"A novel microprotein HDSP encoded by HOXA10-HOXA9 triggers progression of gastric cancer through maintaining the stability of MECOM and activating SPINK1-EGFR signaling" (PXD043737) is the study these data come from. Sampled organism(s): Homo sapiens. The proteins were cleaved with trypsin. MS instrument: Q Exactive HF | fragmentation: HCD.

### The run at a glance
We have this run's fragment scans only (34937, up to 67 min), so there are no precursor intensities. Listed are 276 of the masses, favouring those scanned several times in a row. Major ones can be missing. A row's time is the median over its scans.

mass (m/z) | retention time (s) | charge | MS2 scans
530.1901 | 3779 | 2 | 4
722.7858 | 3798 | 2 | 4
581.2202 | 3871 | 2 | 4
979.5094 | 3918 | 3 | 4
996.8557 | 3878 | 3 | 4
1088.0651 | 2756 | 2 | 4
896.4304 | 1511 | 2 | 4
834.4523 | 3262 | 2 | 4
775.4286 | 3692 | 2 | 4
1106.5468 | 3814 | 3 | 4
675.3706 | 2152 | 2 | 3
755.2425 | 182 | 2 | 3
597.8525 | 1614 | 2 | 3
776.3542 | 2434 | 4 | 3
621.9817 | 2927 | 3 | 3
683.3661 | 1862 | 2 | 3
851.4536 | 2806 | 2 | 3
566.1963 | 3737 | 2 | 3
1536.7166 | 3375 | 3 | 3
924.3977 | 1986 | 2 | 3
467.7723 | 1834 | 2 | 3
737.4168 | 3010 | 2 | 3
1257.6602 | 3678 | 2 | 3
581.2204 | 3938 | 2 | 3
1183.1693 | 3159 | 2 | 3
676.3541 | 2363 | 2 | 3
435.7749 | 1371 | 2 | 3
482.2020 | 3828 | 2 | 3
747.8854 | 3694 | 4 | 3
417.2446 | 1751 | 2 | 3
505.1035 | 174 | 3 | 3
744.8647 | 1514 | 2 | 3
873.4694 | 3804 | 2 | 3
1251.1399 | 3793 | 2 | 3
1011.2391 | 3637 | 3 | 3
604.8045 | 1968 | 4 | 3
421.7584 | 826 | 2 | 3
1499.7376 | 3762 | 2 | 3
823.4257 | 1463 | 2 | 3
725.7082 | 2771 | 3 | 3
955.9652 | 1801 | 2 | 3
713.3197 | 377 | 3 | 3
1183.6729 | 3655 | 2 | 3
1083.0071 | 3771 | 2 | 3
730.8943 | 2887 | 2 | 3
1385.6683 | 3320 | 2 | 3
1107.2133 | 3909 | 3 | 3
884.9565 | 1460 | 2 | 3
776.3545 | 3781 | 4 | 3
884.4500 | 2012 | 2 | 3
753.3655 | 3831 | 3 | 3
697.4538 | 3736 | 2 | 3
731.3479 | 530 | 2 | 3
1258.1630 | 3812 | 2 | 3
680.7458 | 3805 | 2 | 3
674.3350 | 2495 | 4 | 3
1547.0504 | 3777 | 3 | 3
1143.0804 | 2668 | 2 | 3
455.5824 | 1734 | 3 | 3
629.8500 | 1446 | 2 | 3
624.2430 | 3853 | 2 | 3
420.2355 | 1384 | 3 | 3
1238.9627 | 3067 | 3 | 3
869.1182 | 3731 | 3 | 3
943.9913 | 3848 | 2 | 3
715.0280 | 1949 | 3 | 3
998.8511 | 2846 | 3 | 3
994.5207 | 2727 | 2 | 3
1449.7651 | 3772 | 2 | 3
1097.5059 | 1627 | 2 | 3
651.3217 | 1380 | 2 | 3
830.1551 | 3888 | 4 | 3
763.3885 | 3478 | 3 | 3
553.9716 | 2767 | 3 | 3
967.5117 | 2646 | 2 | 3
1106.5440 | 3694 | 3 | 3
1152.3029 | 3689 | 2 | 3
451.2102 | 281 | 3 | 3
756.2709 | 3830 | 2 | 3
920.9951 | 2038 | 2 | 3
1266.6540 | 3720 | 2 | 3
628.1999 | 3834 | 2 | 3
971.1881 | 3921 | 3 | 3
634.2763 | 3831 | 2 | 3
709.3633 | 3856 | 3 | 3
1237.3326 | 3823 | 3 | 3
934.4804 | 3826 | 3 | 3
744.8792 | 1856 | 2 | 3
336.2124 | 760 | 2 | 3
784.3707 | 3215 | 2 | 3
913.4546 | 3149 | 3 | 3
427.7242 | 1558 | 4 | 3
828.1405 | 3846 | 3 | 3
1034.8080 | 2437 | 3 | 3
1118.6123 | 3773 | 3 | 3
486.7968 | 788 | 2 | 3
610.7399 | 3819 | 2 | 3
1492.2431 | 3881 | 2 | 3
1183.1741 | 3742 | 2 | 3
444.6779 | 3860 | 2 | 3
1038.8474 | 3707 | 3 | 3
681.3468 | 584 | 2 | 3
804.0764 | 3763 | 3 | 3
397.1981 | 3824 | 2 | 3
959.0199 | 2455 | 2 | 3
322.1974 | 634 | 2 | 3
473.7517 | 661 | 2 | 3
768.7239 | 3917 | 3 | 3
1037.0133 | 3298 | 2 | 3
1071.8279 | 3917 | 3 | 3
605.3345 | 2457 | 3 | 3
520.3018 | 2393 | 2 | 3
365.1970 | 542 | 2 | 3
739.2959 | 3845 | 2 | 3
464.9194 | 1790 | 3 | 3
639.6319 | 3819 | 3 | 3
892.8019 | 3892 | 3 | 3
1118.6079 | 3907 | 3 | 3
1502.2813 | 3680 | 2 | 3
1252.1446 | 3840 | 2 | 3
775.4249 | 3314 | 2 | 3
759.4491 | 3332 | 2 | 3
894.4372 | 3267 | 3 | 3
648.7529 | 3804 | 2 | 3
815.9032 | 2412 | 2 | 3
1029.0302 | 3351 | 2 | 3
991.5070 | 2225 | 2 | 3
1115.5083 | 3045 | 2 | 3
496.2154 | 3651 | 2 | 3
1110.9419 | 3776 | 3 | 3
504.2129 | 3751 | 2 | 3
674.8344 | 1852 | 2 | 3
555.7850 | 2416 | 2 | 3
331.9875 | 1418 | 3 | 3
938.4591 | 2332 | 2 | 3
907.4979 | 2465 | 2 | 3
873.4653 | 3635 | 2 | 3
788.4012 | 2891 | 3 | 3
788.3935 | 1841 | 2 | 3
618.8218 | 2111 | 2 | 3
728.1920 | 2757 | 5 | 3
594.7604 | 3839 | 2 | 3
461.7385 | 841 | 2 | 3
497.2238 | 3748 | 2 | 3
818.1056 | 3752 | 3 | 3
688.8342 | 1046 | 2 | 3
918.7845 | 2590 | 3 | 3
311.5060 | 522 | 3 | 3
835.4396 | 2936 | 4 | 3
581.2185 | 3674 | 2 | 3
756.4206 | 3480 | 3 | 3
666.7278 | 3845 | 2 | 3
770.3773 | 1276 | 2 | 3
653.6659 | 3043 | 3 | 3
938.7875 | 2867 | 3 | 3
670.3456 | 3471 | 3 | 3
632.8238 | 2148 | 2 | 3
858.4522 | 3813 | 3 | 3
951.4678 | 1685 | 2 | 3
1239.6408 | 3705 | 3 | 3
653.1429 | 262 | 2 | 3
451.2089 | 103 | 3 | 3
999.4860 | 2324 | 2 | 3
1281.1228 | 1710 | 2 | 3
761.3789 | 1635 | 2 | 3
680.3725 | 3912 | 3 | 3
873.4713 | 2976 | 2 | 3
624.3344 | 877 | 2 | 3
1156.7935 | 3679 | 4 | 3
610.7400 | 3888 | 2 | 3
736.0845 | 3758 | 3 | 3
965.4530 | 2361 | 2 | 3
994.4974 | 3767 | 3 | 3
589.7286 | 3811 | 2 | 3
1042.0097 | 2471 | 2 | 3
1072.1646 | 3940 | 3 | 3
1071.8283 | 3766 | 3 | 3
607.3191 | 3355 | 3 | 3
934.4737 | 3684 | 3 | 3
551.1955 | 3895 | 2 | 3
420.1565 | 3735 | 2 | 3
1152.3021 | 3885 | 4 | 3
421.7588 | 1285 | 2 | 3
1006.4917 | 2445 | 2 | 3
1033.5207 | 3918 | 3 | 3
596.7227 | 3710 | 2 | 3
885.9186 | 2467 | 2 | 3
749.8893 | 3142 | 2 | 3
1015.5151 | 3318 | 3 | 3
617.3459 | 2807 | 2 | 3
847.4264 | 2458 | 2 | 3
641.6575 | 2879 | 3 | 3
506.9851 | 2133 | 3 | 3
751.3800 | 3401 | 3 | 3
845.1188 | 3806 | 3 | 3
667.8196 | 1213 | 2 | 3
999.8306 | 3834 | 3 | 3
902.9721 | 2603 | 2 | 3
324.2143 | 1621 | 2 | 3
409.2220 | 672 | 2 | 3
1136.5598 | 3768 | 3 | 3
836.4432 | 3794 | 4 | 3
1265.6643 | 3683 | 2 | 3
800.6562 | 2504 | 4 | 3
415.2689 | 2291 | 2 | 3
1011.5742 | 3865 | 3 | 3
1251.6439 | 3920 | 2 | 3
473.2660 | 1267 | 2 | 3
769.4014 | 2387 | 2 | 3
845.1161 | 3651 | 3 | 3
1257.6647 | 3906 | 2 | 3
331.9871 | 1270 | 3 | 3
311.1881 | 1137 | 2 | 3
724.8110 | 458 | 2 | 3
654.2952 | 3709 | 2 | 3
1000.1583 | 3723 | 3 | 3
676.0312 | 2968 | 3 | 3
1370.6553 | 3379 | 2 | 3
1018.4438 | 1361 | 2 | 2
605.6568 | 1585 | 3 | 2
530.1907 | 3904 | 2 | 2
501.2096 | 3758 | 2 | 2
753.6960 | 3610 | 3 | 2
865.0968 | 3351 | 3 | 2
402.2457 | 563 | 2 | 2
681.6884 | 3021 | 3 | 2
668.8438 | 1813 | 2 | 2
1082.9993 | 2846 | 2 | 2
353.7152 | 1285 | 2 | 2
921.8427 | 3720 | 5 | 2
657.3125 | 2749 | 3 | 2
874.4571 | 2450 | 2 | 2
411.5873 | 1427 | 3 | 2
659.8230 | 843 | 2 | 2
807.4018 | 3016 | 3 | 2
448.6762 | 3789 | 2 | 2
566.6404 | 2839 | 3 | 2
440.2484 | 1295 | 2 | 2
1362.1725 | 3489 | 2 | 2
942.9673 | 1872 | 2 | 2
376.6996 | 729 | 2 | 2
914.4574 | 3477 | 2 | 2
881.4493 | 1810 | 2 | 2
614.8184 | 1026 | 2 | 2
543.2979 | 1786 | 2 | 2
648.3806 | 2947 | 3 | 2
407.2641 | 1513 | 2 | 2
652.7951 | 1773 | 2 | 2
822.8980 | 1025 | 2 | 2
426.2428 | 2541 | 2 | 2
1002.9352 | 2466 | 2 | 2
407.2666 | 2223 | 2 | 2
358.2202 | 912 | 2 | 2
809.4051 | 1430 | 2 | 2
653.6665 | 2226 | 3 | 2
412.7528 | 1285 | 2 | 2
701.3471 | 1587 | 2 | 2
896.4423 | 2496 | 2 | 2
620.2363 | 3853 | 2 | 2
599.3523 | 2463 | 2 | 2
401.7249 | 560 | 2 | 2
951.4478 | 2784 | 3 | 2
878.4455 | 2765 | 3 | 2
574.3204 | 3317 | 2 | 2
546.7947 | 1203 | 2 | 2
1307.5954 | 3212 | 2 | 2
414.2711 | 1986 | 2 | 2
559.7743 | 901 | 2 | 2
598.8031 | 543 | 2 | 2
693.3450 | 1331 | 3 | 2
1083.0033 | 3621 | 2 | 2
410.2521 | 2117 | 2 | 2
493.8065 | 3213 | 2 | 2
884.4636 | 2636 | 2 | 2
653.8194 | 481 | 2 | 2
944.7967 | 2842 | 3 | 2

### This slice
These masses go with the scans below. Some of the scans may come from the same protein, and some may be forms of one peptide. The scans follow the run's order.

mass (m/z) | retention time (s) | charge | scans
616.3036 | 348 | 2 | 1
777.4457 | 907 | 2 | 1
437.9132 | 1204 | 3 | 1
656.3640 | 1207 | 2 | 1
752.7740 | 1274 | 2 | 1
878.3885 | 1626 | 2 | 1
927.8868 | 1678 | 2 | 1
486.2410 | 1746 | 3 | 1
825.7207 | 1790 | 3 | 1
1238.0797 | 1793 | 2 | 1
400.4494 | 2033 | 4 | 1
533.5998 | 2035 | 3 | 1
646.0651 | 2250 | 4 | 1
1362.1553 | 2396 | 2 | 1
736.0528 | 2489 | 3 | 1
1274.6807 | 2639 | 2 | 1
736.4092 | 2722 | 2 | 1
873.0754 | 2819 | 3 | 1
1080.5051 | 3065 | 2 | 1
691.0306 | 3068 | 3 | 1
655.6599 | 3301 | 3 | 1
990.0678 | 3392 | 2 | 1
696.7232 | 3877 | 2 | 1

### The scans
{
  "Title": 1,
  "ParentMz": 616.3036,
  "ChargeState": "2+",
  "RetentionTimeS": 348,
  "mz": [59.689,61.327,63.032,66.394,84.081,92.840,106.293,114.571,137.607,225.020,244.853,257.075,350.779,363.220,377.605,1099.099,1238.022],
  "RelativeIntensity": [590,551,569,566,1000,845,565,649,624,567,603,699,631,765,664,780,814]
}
Peak assignments: 363.220: b3, 84.081: K-NH3 immonium
Best match: HPKGGEC(pam)HAPK
Chance of being right: 60%

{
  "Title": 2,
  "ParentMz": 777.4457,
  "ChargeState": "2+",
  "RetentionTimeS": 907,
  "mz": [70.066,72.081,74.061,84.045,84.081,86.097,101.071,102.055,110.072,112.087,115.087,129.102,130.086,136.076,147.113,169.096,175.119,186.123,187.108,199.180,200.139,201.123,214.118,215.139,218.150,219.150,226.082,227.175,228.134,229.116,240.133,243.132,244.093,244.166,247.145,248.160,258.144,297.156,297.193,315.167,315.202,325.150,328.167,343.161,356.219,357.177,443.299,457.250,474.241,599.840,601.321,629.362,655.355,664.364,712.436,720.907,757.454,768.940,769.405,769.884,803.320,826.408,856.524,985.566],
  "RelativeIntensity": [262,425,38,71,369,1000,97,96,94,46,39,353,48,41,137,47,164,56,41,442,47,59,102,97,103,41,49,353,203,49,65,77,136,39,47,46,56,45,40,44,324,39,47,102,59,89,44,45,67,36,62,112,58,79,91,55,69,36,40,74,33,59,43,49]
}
Peak assignments: 147.113: y1, 218.150: y2, 315.202: y3, 443.299: y4, 629.362: y6, 757.454: y7, 856.524: y8, 985.566: y9, 599.840: y11^2, 664.364: y12^2, 720.907: y13^2, 227.175: b2, 356.219: b3, 129.102: y1-H2O, 130.086: y1-NH3, 200.139: y2-H2O, 201.123: y2-NH3, 297.193: y3-H2O, 655.355: y12-H2O^2, 199.180: a2, 768.940: prec-NH3^2, 169.096: internal PA, 186.123: internal KG, 214.118: internal NV, 215.139: internal LE-CO, 226.082: internal EN-H2O, 229.116: internal VE, 240.133: internal EK-H2O, 243.132: internal LE, 244.093: internal EN, 258.144: internal EK, 297.156: internal KGE-H2O, 315.167: internal KGE, 325.150: internal ENV-H2O, 343.161: internal ENV, 357.177: internal LEN, 70.066: P immonium, 72.081: V immonium, 84.045: E-H2O immonium, 84.081: K-NH3 immonium, 86.097: L/I immonium, 102.055: E immonium
Best match: ILENVEVKGEKPAK
Chance of being right: 99%

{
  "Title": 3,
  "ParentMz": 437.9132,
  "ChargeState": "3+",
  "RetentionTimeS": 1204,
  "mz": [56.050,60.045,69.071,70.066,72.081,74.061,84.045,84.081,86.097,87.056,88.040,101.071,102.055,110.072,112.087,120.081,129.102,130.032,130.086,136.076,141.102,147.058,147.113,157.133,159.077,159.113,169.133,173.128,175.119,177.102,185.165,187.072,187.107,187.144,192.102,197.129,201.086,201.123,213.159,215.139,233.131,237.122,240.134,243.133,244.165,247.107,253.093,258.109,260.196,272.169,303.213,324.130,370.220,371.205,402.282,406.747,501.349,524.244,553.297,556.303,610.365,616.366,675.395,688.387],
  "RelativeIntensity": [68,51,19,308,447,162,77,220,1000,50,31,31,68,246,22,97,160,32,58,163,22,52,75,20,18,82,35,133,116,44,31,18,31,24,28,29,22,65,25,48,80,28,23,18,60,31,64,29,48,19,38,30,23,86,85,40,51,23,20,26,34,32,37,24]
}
Peak assignments: 175.119: y1, 303.213: y2, 402.282: y3, 501.349: y4, 675.395: y5, 556.303: y9^2, 371.205: y9^3, 201.123: b2, 524.244: b5, 60.045: a1, 173.128: a2, 159.077: internal DA-CO, 187.072: internal DA, 253.093: internal HD, 324.130: internal HDA, 72.081: V immonium, 84.081: K-NH3 immonium, 86.097: L/I immonium, 88.040: D immonium, 110.072: H immonium, 112.087: R-NH3 immonium
Best match: SLHDALC(pam)VVKR
Chance of being right: 99%

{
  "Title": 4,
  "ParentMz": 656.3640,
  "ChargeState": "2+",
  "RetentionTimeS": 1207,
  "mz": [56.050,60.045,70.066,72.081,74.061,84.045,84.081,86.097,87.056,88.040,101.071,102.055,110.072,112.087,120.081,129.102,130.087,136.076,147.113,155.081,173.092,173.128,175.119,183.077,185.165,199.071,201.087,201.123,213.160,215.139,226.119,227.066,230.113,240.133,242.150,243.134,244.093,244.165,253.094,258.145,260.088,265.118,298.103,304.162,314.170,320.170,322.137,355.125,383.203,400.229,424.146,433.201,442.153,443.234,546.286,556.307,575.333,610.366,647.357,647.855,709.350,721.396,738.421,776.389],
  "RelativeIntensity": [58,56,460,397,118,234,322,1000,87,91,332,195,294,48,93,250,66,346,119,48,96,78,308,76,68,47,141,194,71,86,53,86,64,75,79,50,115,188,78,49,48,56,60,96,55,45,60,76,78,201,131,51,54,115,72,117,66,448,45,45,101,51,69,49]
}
Same neutral mass as scan 3, at another charge and at about the same time. The peaks in common include that scan's b2, y1 and y9^2.
Peak assignments: 175.119: y1, 556.307: y9^2, 201.123: b2, 320.170: b3-H2O, 60.045: a1, 173.128: a2, 647.357: prec-H2O^2, 647.855: prec-NH3^2, 72.081: V immonium, 84.081: K-NH3 immonium, 86.097: L/I immonium, 88.040: D immonium, 110.072: H immonium, 112.087: R-NH3 immonium
Best match: SLHDALC(pam)VVKR
Chance of being right: 60%

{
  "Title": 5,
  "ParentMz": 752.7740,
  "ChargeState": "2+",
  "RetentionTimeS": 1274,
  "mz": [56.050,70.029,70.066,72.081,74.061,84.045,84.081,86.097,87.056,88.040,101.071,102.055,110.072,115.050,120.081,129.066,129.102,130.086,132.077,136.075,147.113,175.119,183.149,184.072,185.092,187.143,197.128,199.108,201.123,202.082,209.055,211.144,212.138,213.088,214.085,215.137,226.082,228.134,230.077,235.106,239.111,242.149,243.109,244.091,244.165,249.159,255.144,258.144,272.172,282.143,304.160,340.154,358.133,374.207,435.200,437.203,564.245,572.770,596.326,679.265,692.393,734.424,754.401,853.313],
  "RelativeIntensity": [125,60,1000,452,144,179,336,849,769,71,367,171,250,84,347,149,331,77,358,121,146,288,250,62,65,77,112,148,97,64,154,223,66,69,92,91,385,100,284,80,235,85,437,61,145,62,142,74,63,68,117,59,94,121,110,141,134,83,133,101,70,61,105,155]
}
Peak assignments: 175.119: y1, 304.160: y2, 435.200: y3, 564.245: y4, 679.265: y5, 853.313: y6, 129.066: b2, 243.109: b3, 358.133: b4, 226.082: b3-NH3, 101.071: a2, 84.045: E-H2O immonium, 87.056: N immonium, 88.040: D immonium, 102.055: E immonium, 120.081: F immonium
Best match: GANDFM(ox)C(pam)DEMER
Chance of being right: 99%

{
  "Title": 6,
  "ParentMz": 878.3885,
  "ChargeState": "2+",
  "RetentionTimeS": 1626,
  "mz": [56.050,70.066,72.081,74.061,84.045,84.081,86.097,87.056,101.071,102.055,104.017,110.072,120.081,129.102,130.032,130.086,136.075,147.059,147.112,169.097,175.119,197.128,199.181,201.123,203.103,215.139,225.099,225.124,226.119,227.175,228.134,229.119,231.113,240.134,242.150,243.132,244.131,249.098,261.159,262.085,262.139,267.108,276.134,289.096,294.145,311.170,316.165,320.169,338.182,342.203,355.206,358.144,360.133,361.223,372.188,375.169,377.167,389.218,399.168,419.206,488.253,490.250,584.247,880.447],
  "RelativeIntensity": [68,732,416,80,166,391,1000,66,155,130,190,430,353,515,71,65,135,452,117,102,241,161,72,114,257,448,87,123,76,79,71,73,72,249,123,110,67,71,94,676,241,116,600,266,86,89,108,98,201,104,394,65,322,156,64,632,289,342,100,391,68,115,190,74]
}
Peak assignments: 175.119: y1, 419.206: y3, 243.132: b2, 355.206: y3-CH4SO, 225.124: b2-H2O, 399.168: b3-H2O, 584.247: b5-H2O, 102.055: a1, 215.139: a2, 360.133: internal C(pam)NA, 70.066: P immonium, 74.061: T immonium, 84.045: E-H2O immonium, 86.097: L/I immonium, 87.056: N immonium, 136.075: Y immonium
Best match: EIC(pam)NAYTELNDPM(ox)R
Chance of being right: 60%

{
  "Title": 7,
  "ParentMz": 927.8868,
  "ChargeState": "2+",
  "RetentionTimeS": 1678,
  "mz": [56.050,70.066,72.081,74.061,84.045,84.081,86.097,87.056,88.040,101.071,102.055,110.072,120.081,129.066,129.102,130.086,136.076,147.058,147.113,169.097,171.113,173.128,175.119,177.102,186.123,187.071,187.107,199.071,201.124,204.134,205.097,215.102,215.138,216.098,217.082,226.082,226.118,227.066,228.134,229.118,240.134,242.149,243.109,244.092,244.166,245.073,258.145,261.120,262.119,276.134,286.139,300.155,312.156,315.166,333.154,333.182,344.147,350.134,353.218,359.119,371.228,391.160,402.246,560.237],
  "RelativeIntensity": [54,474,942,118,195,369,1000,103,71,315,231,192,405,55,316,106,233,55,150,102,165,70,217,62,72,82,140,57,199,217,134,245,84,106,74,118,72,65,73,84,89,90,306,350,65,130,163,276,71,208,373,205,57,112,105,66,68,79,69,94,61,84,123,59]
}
Peak assignments: 147.113: y1, 204.134: y2, 333.182: y3, 215.102: b2, 344.147: b3, 129.102: y1-H2O, 130.086: y1-NH3, 186.123: y2-H2O, 315.166: y3-H2O, 187.107: a2, 286.139: internal VEG, 300.155: internal VEA, 359.119: internal DEN, 391.160: internal ENF, 72.081: V immonium, 84.045: E-H2O immonium, 84.081: K-NH3 immonium, 87.056: N immonium, 88.040: D immonium, 102.055: E immonium, 120.081: F immonium
Best match: VDENFDC(pam)VEADDVEGK
Chance of being right: 90%

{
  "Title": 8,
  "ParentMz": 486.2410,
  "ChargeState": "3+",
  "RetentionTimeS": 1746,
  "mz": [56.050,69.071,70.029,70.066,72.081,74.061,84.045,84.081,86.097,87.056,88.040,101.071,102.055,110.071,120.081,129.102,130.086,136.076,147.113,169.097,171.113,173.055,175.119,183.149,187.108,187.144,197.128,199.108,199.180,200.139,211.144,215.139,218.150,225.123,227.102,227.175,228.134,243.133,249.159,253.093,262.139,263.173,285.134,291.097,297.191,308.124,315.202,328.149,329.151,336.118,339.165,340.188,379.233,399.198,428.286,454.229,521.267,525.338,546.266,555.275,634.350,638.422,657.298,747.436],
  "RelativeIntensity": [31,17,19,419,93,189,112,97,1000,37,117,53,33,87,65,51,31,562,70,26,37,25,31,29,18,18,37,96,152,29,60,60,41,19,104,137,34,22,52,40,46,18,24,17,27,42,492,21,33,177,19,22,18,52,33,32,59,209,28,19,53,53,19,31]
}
Peak assignments: 147.113: y1, 74.061: y1^2, 262.139: y2, 399.198: y3, 546.266: y4, 199.108: b2, 328.149: b3, 555.275: b5, 129.102: y1-H2O, 130.086: y1-NH3, 657.298: y5-NH3, 329.151: y5-NH3^2, 171.113: a2, 340.188: internal PEL, 454.229: internal PELN, 70.066: P immonium, 84.045: E-H2O immonium, 84.081: K-NH3 immonium, 86.097: L/I immonium, 87.056: N immonium, 88.040: D immonium, 101.071: Q immonium, 102.055: E immonium, 110.071: H immonium, 120.081: F immonium
Best match: TPELNLDQFHDK
Chance of being right: 99%

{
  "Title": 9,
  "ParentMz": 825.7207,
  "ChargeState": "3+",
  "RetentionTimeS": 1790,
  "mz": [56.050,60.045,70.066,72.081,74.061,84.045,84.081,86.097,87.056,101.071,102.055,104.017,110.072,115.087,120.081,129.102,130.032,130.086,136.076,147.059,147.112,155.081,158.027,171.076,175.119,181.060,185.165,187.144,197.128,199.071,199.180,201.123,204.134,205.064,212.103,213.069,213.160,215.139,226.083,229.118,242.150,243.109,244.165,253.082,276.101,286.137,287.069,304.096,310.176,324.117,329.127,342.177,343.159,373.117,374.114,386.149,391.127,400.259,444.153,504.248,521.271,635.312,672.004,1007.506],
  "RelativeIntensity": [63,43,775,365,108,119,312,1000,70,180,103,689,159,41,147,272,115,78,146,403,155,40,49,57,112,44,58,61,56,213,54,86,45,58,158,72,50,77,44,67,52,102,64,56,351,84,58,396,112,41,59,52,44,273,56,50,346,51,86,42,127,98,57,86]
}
Peak assignments: 147.112: y1, 74.061: y1^2, 310.176: y2, 521.271: y4, 635.312: y5, 1007.506: y17^2, 304.096: b2, 391.127: b3, 129.102: y1-H2O, 130.086: y1-NH3, 504.248: y4-NH3, 373.117: b3-H2O, 444.153: b4-H2O, 147.059: a1, 276.101: a2, 155.081: internal PG, 185.165: internal VI-CO, 197.128: internal PV, 201.123: internal ID-CO, 212.103: internal NP, 213.160: internal VI, 229.118: internal ID, 329.127: internal PGC(pam), 343.159: internal IDN, 386.149: internal PGC(pam)G, 60.045: S immonium, 70.066: P immonium, 72.081: V immonium, 84.045: E-H2O immonium, 84.081: K-NH3 immonium, 86.097: L/I immonium, 87.056: N immonium, 101.071: Q immonium, 102.055: E immonium, 136.076: Y immonium
Best match: C(pam)ESAPGC(pam)GVWQRPVIDNPNYK
Chance of being right: 90%

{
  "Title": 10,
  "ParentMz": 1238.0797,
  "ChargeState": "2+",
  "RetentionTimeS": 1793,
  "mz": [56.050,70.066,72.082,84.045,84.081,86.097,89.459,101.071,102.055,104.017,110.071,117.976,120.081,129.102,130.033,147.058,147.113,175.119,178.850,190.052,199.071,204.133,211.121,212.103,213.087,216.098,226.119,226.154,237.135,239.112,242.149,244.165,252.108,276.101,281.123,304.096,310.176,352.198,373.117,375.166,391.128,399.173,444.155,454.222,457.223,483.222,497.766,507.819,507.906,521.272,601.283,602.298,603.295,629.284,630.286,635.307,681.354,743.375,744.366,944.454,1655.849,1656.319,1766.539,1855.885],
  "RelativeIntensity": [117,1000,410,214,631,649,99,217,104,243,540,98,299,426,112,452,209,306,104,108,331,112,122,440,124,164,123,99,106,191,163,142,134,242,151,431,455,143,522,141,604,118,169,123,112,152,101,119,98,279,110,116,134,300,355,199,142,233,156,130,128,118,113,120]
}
The same neutral mass as scan 9, in a different charge state and at about the same time. The peaks in common include scan 9's b2, b3, y1, y2 and y4.
Peak assignments: 147.113: y1, 310.176: y2, 521.272: y4, 304.096: b2, 391.128: b3, 129.102: y1-H2O, 373.117: b3-H2O, 444.155: b4-H2O, 147.058: a1, 276.101: a2, 226.119: internal APG, 375.166: internal PNY, 70.066: P immonium, 72.082: V immonium, 84.045: E-H2O immonium, 84.081: K-NH3 immonium, 86.097: L/I immonium, 101.071: Q immonium, 102.055: E immonium
Best match: C(pam)ESAPGC(pam)GVWQRPVIDNPNYK
Chance of being right: 90%

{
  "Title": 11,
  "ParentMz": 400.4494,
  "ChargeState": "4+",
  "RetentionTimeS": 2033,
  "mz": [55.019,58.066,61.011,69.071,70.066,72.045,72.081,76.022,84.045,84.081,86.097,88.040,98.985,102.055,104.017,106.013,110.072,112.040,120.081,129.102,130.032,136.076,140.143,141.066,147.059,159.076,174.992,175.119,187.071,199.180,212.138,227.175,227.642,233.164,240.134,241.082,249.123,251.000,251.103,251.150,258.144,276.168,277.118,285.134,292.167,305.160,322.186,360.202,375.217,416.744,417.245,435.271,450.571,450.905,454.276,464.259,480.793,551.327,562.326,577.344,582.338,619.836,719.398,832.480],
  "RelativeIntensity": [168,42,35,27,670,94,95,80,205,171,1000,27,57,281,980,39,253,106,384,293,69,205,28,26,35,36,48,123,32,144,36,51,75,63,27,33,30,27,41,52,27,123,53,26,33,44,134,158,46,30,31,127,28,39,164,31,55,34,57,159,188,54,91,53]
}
Peak assignments: 175.119: y1, 322.186: y2, 435.271: y3, 582.338: y4, 719.398: y5, 360.202: y5^2, 832.480: y6, 416.744: y6^2, 480.793: y7^2, 562.326: y8^2, 375.217: y8^3, 619.836: y9^2, 305.160: y2-NH3, 147.059: a1, 84.045: E-H2O immonium, 84.081: K-NH3 immonium, 86.097: L/I immonium, 88.040: D immonium, 102.055: E immonium, 110.072: H immonium, 120.081: F immonium, 136.076: Y immonium, 417.245: y6^2 iso1
Best match: C(pam)GEDYKLHFIFR
Chance of being right: 99%

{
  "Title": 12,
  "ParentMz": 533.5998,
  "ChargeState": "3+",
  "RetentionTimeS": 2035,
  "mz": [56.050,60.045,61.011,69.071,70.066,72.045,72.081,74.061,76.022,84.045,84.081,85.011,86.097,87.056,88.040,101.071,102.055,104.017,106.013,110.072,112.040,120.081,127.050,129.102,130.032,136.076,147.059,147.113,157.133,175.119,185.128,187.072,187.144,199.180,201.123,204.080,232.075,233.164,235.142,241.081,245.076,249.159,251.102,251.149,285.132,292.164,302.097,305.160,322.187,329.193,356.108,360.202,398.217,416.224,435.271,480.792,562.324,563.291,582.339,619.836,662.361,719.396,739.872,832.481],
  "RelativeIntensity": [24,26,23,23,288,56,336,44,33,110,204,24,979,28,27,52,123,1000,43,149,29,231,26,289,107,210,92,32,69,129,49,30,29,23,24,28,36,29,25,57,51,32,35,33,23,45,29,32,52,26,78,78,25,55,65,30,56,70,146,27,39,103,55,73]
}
Same neutral mass as scan 11, at another charge and at about the same time. The peaks in common include that scan's y3, y4, y5, y5^2, y6, y7^2, y8^2 and y9^2.
Peak assignments: 175.119: y1, 322.187: y2, 435.271: y3, 582.339: y4, 719.396: y5, 360.202: y5^2, 832.481: y6, 480.792: y7^2, 562.324: y8^2, 619.836: y9^2, 232.075: b2, 305.160: y2-NH3, 147.059: a1, 204.080: a2, 302.097: internal GED, 398.217: internal LHF, 84.045: E-H2O immonium, 84.081: K-NH3 immonium, 86.097: L/I immonium, 88.040: D immonium, 102.055: E immonium, 110.072: H immonium, 120.081: F immonium, 136.076: Y immonium
Best match: C(pam)GEDYKLHFIFR
Chance of being right: 99%

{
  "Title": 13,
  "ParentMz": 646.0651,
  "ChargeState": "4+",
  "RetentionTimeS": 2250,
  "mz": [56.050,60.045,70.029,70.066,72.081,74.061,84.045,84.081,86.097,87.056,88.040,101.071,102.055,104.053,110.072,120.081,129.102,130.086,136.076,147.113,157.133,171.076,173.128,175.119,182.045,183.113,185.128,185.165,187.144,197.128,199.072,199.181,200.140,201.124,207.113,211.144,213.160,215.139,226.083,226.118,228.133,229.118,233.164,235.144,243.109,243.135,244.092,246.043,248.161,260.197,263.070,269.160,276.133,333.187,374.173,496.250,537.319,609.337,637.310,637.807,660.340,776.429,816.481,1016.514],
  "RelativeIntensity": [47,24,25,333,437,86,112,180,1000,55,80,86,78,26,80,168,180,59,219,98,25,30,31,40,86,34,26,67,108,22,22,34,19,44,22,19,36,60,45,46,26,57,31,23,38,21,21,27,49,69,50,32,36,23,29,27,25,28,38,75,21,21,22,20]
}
Peak assignments: 175.119: y1, 333.187: y3, 496.250: y4, 609.337: y5, 1016.514: y8, 263.070: b2, 199.072: b2-CH4SO, 88.040: a1, 185.165: internal VL-CO, 200.140: internal QV-CO, 201.124: internal LD-CO, 213.160: internal VL, 226.083: internal EN-H2O, 228.133: internal QV, 229.118: internal LD, 243.109: internal NQ, 244.092: internal EN, 70.066: P immonium, 72.081: V immonium, 74.061: T immonium, 84.045: E-H2O immonium, 84.081: K-NH3 immonium, 86.097: L/I immonium, 87.056: N immonium, 101.071: Q immonium, 102.055: E immonium, 104.053: M immonium, 120.081: F immonium, 136.076: Y immonium
Best match: DM(ox)NQVLDAYENKKPFYLYTGR
Chance of being right: 90%

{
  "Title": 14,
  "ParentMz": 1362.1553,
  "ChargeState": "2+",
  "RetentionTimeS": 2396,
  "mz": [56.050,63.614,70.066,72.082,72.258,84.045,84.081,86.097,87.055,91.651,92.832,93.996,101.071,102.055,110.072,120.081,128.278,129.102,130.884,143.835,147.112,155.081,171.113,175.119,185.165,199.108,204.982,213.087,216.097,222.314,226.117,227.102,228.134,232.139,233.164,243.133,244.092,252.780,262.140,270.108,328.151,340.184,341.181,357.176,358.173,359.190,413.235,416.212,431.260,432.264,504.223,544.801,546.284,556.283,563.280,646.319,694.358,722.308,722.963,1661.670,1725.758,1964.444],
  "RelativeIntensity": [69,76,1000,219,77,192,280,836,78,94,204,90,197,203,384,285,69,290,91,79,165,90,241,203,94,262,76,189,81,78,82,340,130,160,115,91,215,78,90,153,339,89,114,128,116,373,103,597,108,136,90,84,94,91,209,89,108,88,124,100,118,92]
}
Compared with scan 8, this peptide measures about 1266.59 Da heavier. Shared peaks include scan 8's b2, b3, y1 and y2.
Peak assignments: 147.112: y1, 262.140: y2, 359.190: y3, 416.212: y4, 563.280: y5, 199.108: b2, 328.151: b3, 129.102: y1-H2O, 341.181: y3-H2O, 646.319: y6-CH4SO, 171.113: a2, 155.081: internal GP, 213.087: internal PD, 216.097: internal DQ-CO, 227.102: internal PE, 228.134: internal LN, 243.133: internal EL, 244.092: internal DQ, 270.108: internal GPD, 340.184: internal PEL, 357.176: internal ELN, 70.066: P immonium, 84.045: E-H2O immonium, 84.081: K-NH3 immonium, 86.097: L/I immonium, 87.055: N immonium, 101.071: Q immonium, 102.055: E immonium, 110.072: H immonium, 120.081: F immonium
Best match: TPELNLDQFHDKTPYTIM(ox)FGPDK
Chance of being right: 90%

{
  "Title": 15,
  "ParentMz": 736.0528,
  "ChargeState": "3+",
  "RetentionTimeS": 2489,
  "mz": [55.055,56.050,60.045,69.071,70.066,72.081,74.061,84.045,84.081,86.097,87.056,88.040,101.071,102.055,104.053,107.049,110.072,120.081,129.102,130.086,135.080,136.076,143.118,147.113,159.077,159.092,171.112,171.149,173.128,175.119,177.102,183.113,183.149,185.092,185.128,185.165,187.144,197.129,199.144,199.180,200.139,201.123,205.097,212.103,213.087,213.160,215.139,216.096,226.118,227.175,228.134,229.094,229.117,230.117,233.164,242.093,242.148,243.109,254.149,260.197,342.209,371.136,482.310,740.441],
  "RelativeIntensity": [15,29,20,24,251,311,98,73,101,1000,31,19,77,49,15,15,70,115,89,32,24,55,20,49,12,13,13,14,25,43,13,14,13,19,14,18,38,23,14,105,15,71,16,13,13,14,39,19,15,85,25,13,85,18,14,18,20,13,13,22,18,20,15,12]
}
Peak assignments: 147.113: y1, 74.061: y1^2, 260.197: y2, 227.175: b2, 129.102: y1-H2O, 130.086: y1-NH3, 199.180: a2, 143.118: internal GI-CO, 159.077: internal TG, 171.112: internal GI, 185.128: internal LA, 185.165: internal VI-CO, 187.144: internal LT-CO, 197.129: internal LT-H2O, 201.123: internal ID-CO, 213.160: internal VI, 215.139: internal LT, 216.096: internal TGG, 228.134: internal GGI, 229.117: internal ID, 243.109: internal GAN, 72.081: V immonium, 84.081: K-NH3 immonium, 86.097: L/I immonium, 87.056: N immonium, 88.040: D immonium, 104.053: M immonium
Best match: ILATGANVILTTGGIDDM(ox)C(pam)LK
Chance of being right: 60%

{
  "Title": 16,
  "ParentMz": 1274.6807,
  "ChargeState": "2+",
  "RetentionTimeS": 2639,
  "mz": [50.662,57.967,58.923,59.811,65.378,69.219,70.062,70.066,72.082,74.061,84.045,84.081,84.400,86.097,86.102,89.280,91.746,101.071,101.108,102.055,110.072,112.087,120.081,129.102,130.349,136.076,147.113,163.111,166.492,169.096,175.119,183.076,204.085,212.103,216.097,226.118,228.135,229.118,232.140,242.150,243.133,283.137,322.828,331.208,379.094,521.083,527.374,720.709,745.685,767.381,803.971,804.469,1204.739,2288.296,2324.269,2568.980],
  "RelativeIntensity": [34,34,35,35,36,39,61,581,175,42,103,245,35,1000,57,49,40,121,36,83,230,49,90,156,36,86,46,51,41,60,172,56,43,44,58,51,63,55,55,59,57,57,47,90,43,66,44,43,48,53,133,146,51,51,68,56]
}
Peak assignments: nothing assigned
Best match: unidentified

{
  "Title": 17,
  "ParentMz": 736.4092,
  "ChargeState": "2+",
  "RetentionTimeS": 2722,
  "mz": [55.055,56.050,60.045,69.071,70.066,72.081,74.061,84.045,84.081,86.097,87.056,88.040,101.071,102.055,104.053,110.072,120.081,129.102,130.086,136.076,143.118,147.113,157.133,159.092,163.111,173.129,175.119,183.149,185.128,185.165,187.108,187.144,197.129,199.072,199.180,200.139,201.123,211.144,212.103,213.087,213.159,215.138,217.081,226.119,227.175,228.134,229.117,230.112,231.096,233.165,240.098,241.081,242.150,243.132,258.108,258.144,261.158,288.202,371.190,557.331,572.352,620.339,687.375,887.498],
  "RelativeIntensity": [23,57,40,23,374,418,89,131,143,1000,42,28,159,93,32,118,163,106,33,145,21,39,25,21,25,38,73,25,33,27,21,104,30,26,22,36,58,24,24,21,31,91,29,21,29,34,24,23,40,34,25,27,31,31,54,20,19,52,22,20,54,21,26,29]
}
Peak assignments: 175.119: y1, 572.352: y5, 687.375: y6, 887.498: y8, 215.138: b2, 620.339: y11-H2O^2, 197.129: b2-H2O, 74.061: a1, 187.144: a2, 371.190: internal LQE, 60.045: S immonium, 84.045: E-H2O immonium, 86.097: L/I immonium, 87.056: N immonium, 88.040: D immonium, 101.071: Q immonium, 102.055: E immonium
Best match: TLQELSIDGLLNR
Chance of being right: 90%

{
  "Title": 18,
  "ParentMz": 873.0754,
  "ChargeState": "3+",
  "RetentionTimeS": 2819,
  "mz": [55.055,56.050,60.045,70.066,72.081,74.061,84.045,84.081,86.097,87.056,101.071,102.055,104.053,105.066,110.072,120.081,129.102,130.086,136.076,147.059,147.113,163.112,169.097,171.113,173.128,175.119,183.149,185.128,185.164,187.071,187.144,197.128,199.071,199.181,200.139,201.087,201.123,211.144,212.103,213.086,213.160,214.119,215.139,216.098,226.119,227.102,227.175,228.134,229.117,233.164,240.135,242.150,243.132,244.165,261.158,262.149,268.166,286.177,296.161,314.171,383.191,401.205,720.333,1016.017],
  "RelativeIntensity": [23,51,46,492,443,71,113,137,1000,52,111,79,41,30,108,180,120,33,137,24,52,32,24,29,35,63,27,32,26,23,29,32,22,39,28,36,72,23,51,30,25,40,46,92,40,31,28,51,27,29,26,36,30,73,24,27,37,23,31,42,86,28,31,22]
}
Peak assignments: 147.113: y1, 74.061: y1^2, 244.165: y2, 720.333: y7, 216.098: b2, 129.102: y1-H2O, 130.086: y1-NH3, 199.071: b2-NH3, 60.045: a1, 173.128: internal IS-CO, 185.128: internal AL, 199.181: internal LI-CO, 200.139: internal LN-CO, 201.123: internal IS, 227.175: internal LI, 228.134: internal LN, 70.066: P immonium, 72.081: V immonium, 84.045: E-H2O immonium, 84.081: K-NH3 immonium, 86.097: L/I immonium, 87.056: N immonium, 101.071: Q immonium, 102.055: E immonium, 104.053: M immonium, 136.076: Y immonium
Best match: SQMESMLISGYALNC(pam)VVGSQGM(ox)PK
Chance of being right: 50%
Could also be: SQMESM(ox)LISGYALNC(pam)VVGSQGMPK, probability 5%
Too few site-determining ions to place the modification firmly.

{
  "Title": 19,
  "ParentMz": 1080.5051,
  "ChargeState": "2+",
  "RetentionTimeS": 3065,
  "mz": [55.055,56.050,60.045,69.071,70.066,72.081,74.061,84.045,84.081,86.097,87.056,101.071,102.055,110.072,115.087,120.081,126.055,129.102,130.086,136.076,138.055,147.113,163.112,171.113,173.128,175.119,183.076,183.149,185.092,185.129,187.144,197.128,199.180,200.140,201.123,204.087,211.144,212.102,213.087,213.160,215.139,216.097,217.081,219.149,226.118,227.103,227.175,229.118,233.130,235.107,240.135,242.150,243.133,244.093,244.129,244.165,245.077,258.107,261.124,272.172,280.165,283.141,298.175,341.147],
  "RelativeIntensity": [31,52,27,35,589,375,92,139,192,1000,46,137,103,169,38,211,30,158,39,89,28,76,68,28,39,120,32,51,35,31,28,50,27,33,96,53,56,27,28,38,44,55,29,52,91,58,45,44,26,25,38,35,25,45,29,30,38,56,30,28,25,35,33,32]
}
Peak assignments: nothing assigned
Best match: none found

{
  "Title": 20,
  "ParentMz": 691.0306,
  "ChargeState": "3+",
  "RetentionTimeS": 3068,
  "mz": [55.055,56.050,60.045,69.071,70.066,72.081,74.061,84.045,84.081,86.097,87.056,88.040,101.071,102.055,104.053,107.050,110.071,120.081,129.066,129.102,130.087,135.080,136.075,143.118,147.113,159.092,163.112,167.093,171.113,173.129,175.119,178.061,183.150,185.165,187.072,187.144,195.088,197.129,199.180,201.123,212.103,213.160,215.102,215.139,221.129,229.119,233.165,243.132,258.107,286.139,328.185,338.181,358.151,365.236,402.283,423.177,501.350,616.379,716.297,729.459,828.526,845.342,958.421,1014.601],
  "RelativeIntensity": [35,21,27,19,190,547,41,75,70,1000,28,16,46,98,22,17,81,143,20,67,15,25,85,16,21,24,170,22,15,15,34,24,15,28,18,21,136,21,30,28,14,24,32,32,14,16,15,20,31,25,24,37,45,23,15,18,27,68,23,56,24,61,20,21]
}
Peak assignments: 147.113: y1, 74.061: y1^2, 402.283: y3, 501.350: y4, 616.379: y5, 729.459: y6, 365.236: y6^2, 828.526: y7, 1014.601: y9, 195.088: b2, 358.151: b3, 716.297: b7, 845.342: b8, 423.177: b8^2, 958.421: b9, 129.102: y1-H2O, 130.087: y1-NH3, 167.093: a2, 101.071: internal GA-CO, 129.066: internal GA, 143.118: internal AV-CO, 171.113: internal AV, 185.165: internal LV-CO, 187.072: internal EG, 201.123: internal LD-CO, 213.160: internal LV, 215.102: internal VD, 215.139: internal EL-CO, 229.119: internal LD, 243.132: internal EL, 258.107: internal EGA, 286.139: internal VDA, 328.185: internal LVD, 72.081: V immonium, 84.045: E-H2O immonium, 84.081: K-NH3 immonium, 86.097: L/I immonium, 88.040: D immonium, 102.055: E immonium, 110.071: H immonium, 136.075: Y immonium
Best match: GHYTEGAELVDAVLDVVRK
Chance of being right: 99%

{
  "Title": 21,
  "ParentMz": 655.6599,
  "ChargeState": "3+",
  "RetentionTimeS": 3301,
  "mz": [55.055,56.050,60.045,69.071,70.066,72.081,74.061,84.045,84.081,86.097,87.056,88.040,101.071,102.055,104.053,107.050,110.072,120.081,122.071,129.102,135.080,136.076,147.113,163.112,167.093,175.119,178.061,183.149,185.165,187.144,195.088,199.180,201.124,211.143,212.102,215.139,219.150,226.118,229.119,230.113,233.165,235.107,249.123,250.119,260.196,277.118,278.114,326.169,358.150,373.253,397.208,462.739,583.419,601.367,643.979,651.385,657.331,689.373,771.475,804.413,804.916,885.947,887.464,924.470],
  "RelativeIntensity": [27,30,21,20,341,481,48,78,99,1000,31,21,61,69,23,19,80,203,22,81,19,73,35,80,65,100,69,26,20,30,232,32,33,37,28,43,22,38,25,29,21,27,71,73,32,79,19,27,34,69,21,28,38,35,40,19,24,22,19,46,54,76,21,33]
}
Peak assignments: 175.119: y1, 373.253: y3, 601.367: y5, 771.475: y7, 689.373: y13^2, 804.413: y15^2, 885.947: y16^2, 195.088: b2, 358.150: b3, 167.093: a2, 201.124: internal LD-CO, 229.119: internal LD, 72.081: V immonium, 74.061: T immonium, 84.045: E-H2O immonium, 86.097: L/I immonium, 88.040: D immonium, 102.055: E immonium, 110.072: H immonium, 136.076: Y immonium, 804.916: y15^2 iso1
Best match: GHYTEGAELVDAVLDVVR + a sodium ion in place of a proton (+21.982 Da) (site open)
Chance of being right: 35%

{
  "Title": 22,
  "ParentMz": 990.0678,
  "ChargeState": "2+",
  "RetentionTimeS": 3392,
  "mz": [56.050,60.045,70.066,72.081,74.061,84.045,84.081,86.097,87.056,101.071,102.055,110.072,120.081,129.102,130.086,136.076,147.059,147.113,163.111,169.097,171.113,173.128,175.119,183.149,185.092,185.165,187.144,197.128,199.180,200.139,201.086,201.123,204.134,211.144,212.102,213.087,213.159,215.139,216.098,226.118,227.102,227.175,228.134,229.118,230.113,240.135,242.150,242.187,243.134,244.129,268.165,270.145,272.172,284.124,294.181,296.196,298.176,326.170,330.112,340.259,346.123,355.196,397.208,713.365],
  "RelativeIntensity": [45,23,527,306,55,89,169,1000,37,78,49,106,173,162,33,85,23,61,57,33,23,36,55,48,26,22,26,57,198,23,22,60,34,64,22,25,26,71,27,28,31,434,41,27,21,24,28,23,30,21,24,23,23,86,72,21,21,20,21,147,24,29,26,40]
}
Peak assignments: 147.113: y1, 294.181: y2, 713.365: y6, 227.175: b2, 340.259: b3, 129.102: y1-H2O, 130.086: y1-NH3, 199.180: a2, 171.113: internal IG, 187.144: internal IT-CO, 197.128: internal IT-H2O, 200.139: internal NI-CO, 201.123: internal DL-CO, 215.139: internal IT, 216.098: internal NT, 228.134: internal NI, 229.118: internal DL, 242.187: internal LK, 346.123: internal TED, 74.061: T immonium, 84.045: E-H2O immonium, 84.081: K-NH3 immonium, 86.097: L/I immonium, 87.056: N immonium, 102.055: E immonium, 120.081: F immonium
Best match: ILLITEDLKNIGNTFFK
Chance of being right: 90%

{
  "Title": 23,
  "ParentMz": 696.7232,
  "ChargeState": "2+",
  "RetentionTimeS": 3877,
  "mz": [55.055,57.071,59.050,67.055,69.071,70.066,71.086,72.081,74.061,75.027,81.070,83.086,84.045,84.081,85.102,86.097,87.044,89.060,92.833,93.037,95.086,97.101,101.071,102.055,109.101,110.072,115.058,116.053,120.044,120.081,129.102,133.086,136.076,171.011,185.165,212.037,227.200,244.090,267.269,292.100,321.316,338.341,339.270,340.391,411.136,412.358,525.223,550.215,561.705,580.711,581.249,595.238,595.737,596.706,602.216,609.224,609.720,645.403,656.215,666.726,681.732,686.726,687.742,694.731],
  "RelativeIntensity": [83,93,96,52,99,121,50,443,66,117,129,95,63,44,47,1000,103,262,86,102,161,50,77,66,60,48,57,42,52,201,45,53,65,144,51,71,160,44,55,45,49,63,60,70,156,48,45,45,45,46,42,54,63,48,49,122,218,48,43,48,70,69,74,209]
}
Peak assignments: nothing assigned
Best match: no confident match

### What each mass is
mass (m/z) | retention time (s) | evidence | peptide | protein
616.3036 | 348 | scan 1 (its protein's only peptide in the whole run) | HPKGGEC(pam)HAPK (uncertain) | RNF25, if the peptide is right (rests on one peptide)
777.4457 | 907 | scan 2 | ILENVEVKGEKPAK | PPID
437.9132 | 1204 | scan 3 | SLHDALC(pam)VVKR | TCP1
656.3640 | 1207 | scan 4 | SLHDALC(pam)VVKR (uncertain) | TCP1, if the peptide is right
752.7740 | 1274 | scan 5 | GANDFM(ox)C(pam)DEMER | TCP1
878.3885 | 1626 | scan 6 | EIC(pam)NAYTELNDPM(ox)R (uncertain) | KARS1, if the peptide is right
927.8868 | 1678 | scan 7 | VDENFDC(pam)VEADDVEGK | HAT1
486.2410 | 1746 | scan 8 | TPELNLDQFHDK | CANX
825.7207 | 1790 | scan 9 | C(pam)ESAPGC(pam)GVWQRPVIDNPNYK | CANX
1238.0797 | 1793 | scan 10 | C(pam)ESAPGC(pam)GVWQRPVIDNPNYK | CANX
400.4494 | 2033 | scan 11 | C(pam)GEDYKLHFIFR | CANX (or a close relative)
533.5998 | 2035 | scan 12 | C(pam)GEDYKLHFIFR | CANX (or a close relative)
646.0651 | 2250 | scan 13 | DM(ox)NQVLDAYENKKPFYLYTGR | WARS1
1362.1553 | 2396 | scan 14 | TPELNLDQFHDKTPYTIM(ox)FGPDK | CANX
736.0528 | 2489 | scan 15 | ILATGANVILTTGGIDDM(ox)C(pam)LK (uncertain) | TCP1, if the peptide is right
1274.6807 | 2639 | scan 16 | not assigned | -
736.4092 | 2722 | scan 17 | TLQELSIDGLLNR | PAXBP1
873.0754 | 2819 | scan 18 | SQMESMLISGYALNC(pam)VVGSQGM(ox)PK (only a guess) | TCP1, if the peptide is right
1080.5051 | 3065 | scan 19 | not assigned | -
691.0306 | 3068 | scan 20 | GHYTEGAELVDAVLDVVRK | TUBB4A (or a close relative)
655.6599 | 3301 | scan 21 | GHYTEGAELVDAVLDVVR with a sodium ion in place of a proton (+21.982 Da); the site is not settled (only a guess) | TUBB4A (or a close relative), if the peptide is right
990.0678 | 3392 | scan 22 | ILLITEDLKNIGNTFFK | PPID
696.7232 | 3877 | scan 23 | not assigned | -

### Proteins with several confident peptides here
- Scans 2 and 22: 2 peptides of Peptidyl-prolyl cis-trans isomerase D (PPID, Q08752). These scans cover residues 161-174 and 219-235 of its 370 residues.
- Scans 3 and 5: 2 peptides of T-complex protein 1 subunit alpha (TCP1, P17987). These scans cover residues 379-401 of its 556 residues. Scans 4, 15 and 18 may belong here too.
- Scans 8, 9, 10, 11, 12 and 14: 4 peptides of Calnexin (CANX, P27824). These scans cover residues 171-205 and 360-380 of its 592 residues. 1 of the peptides could also come from a close relative.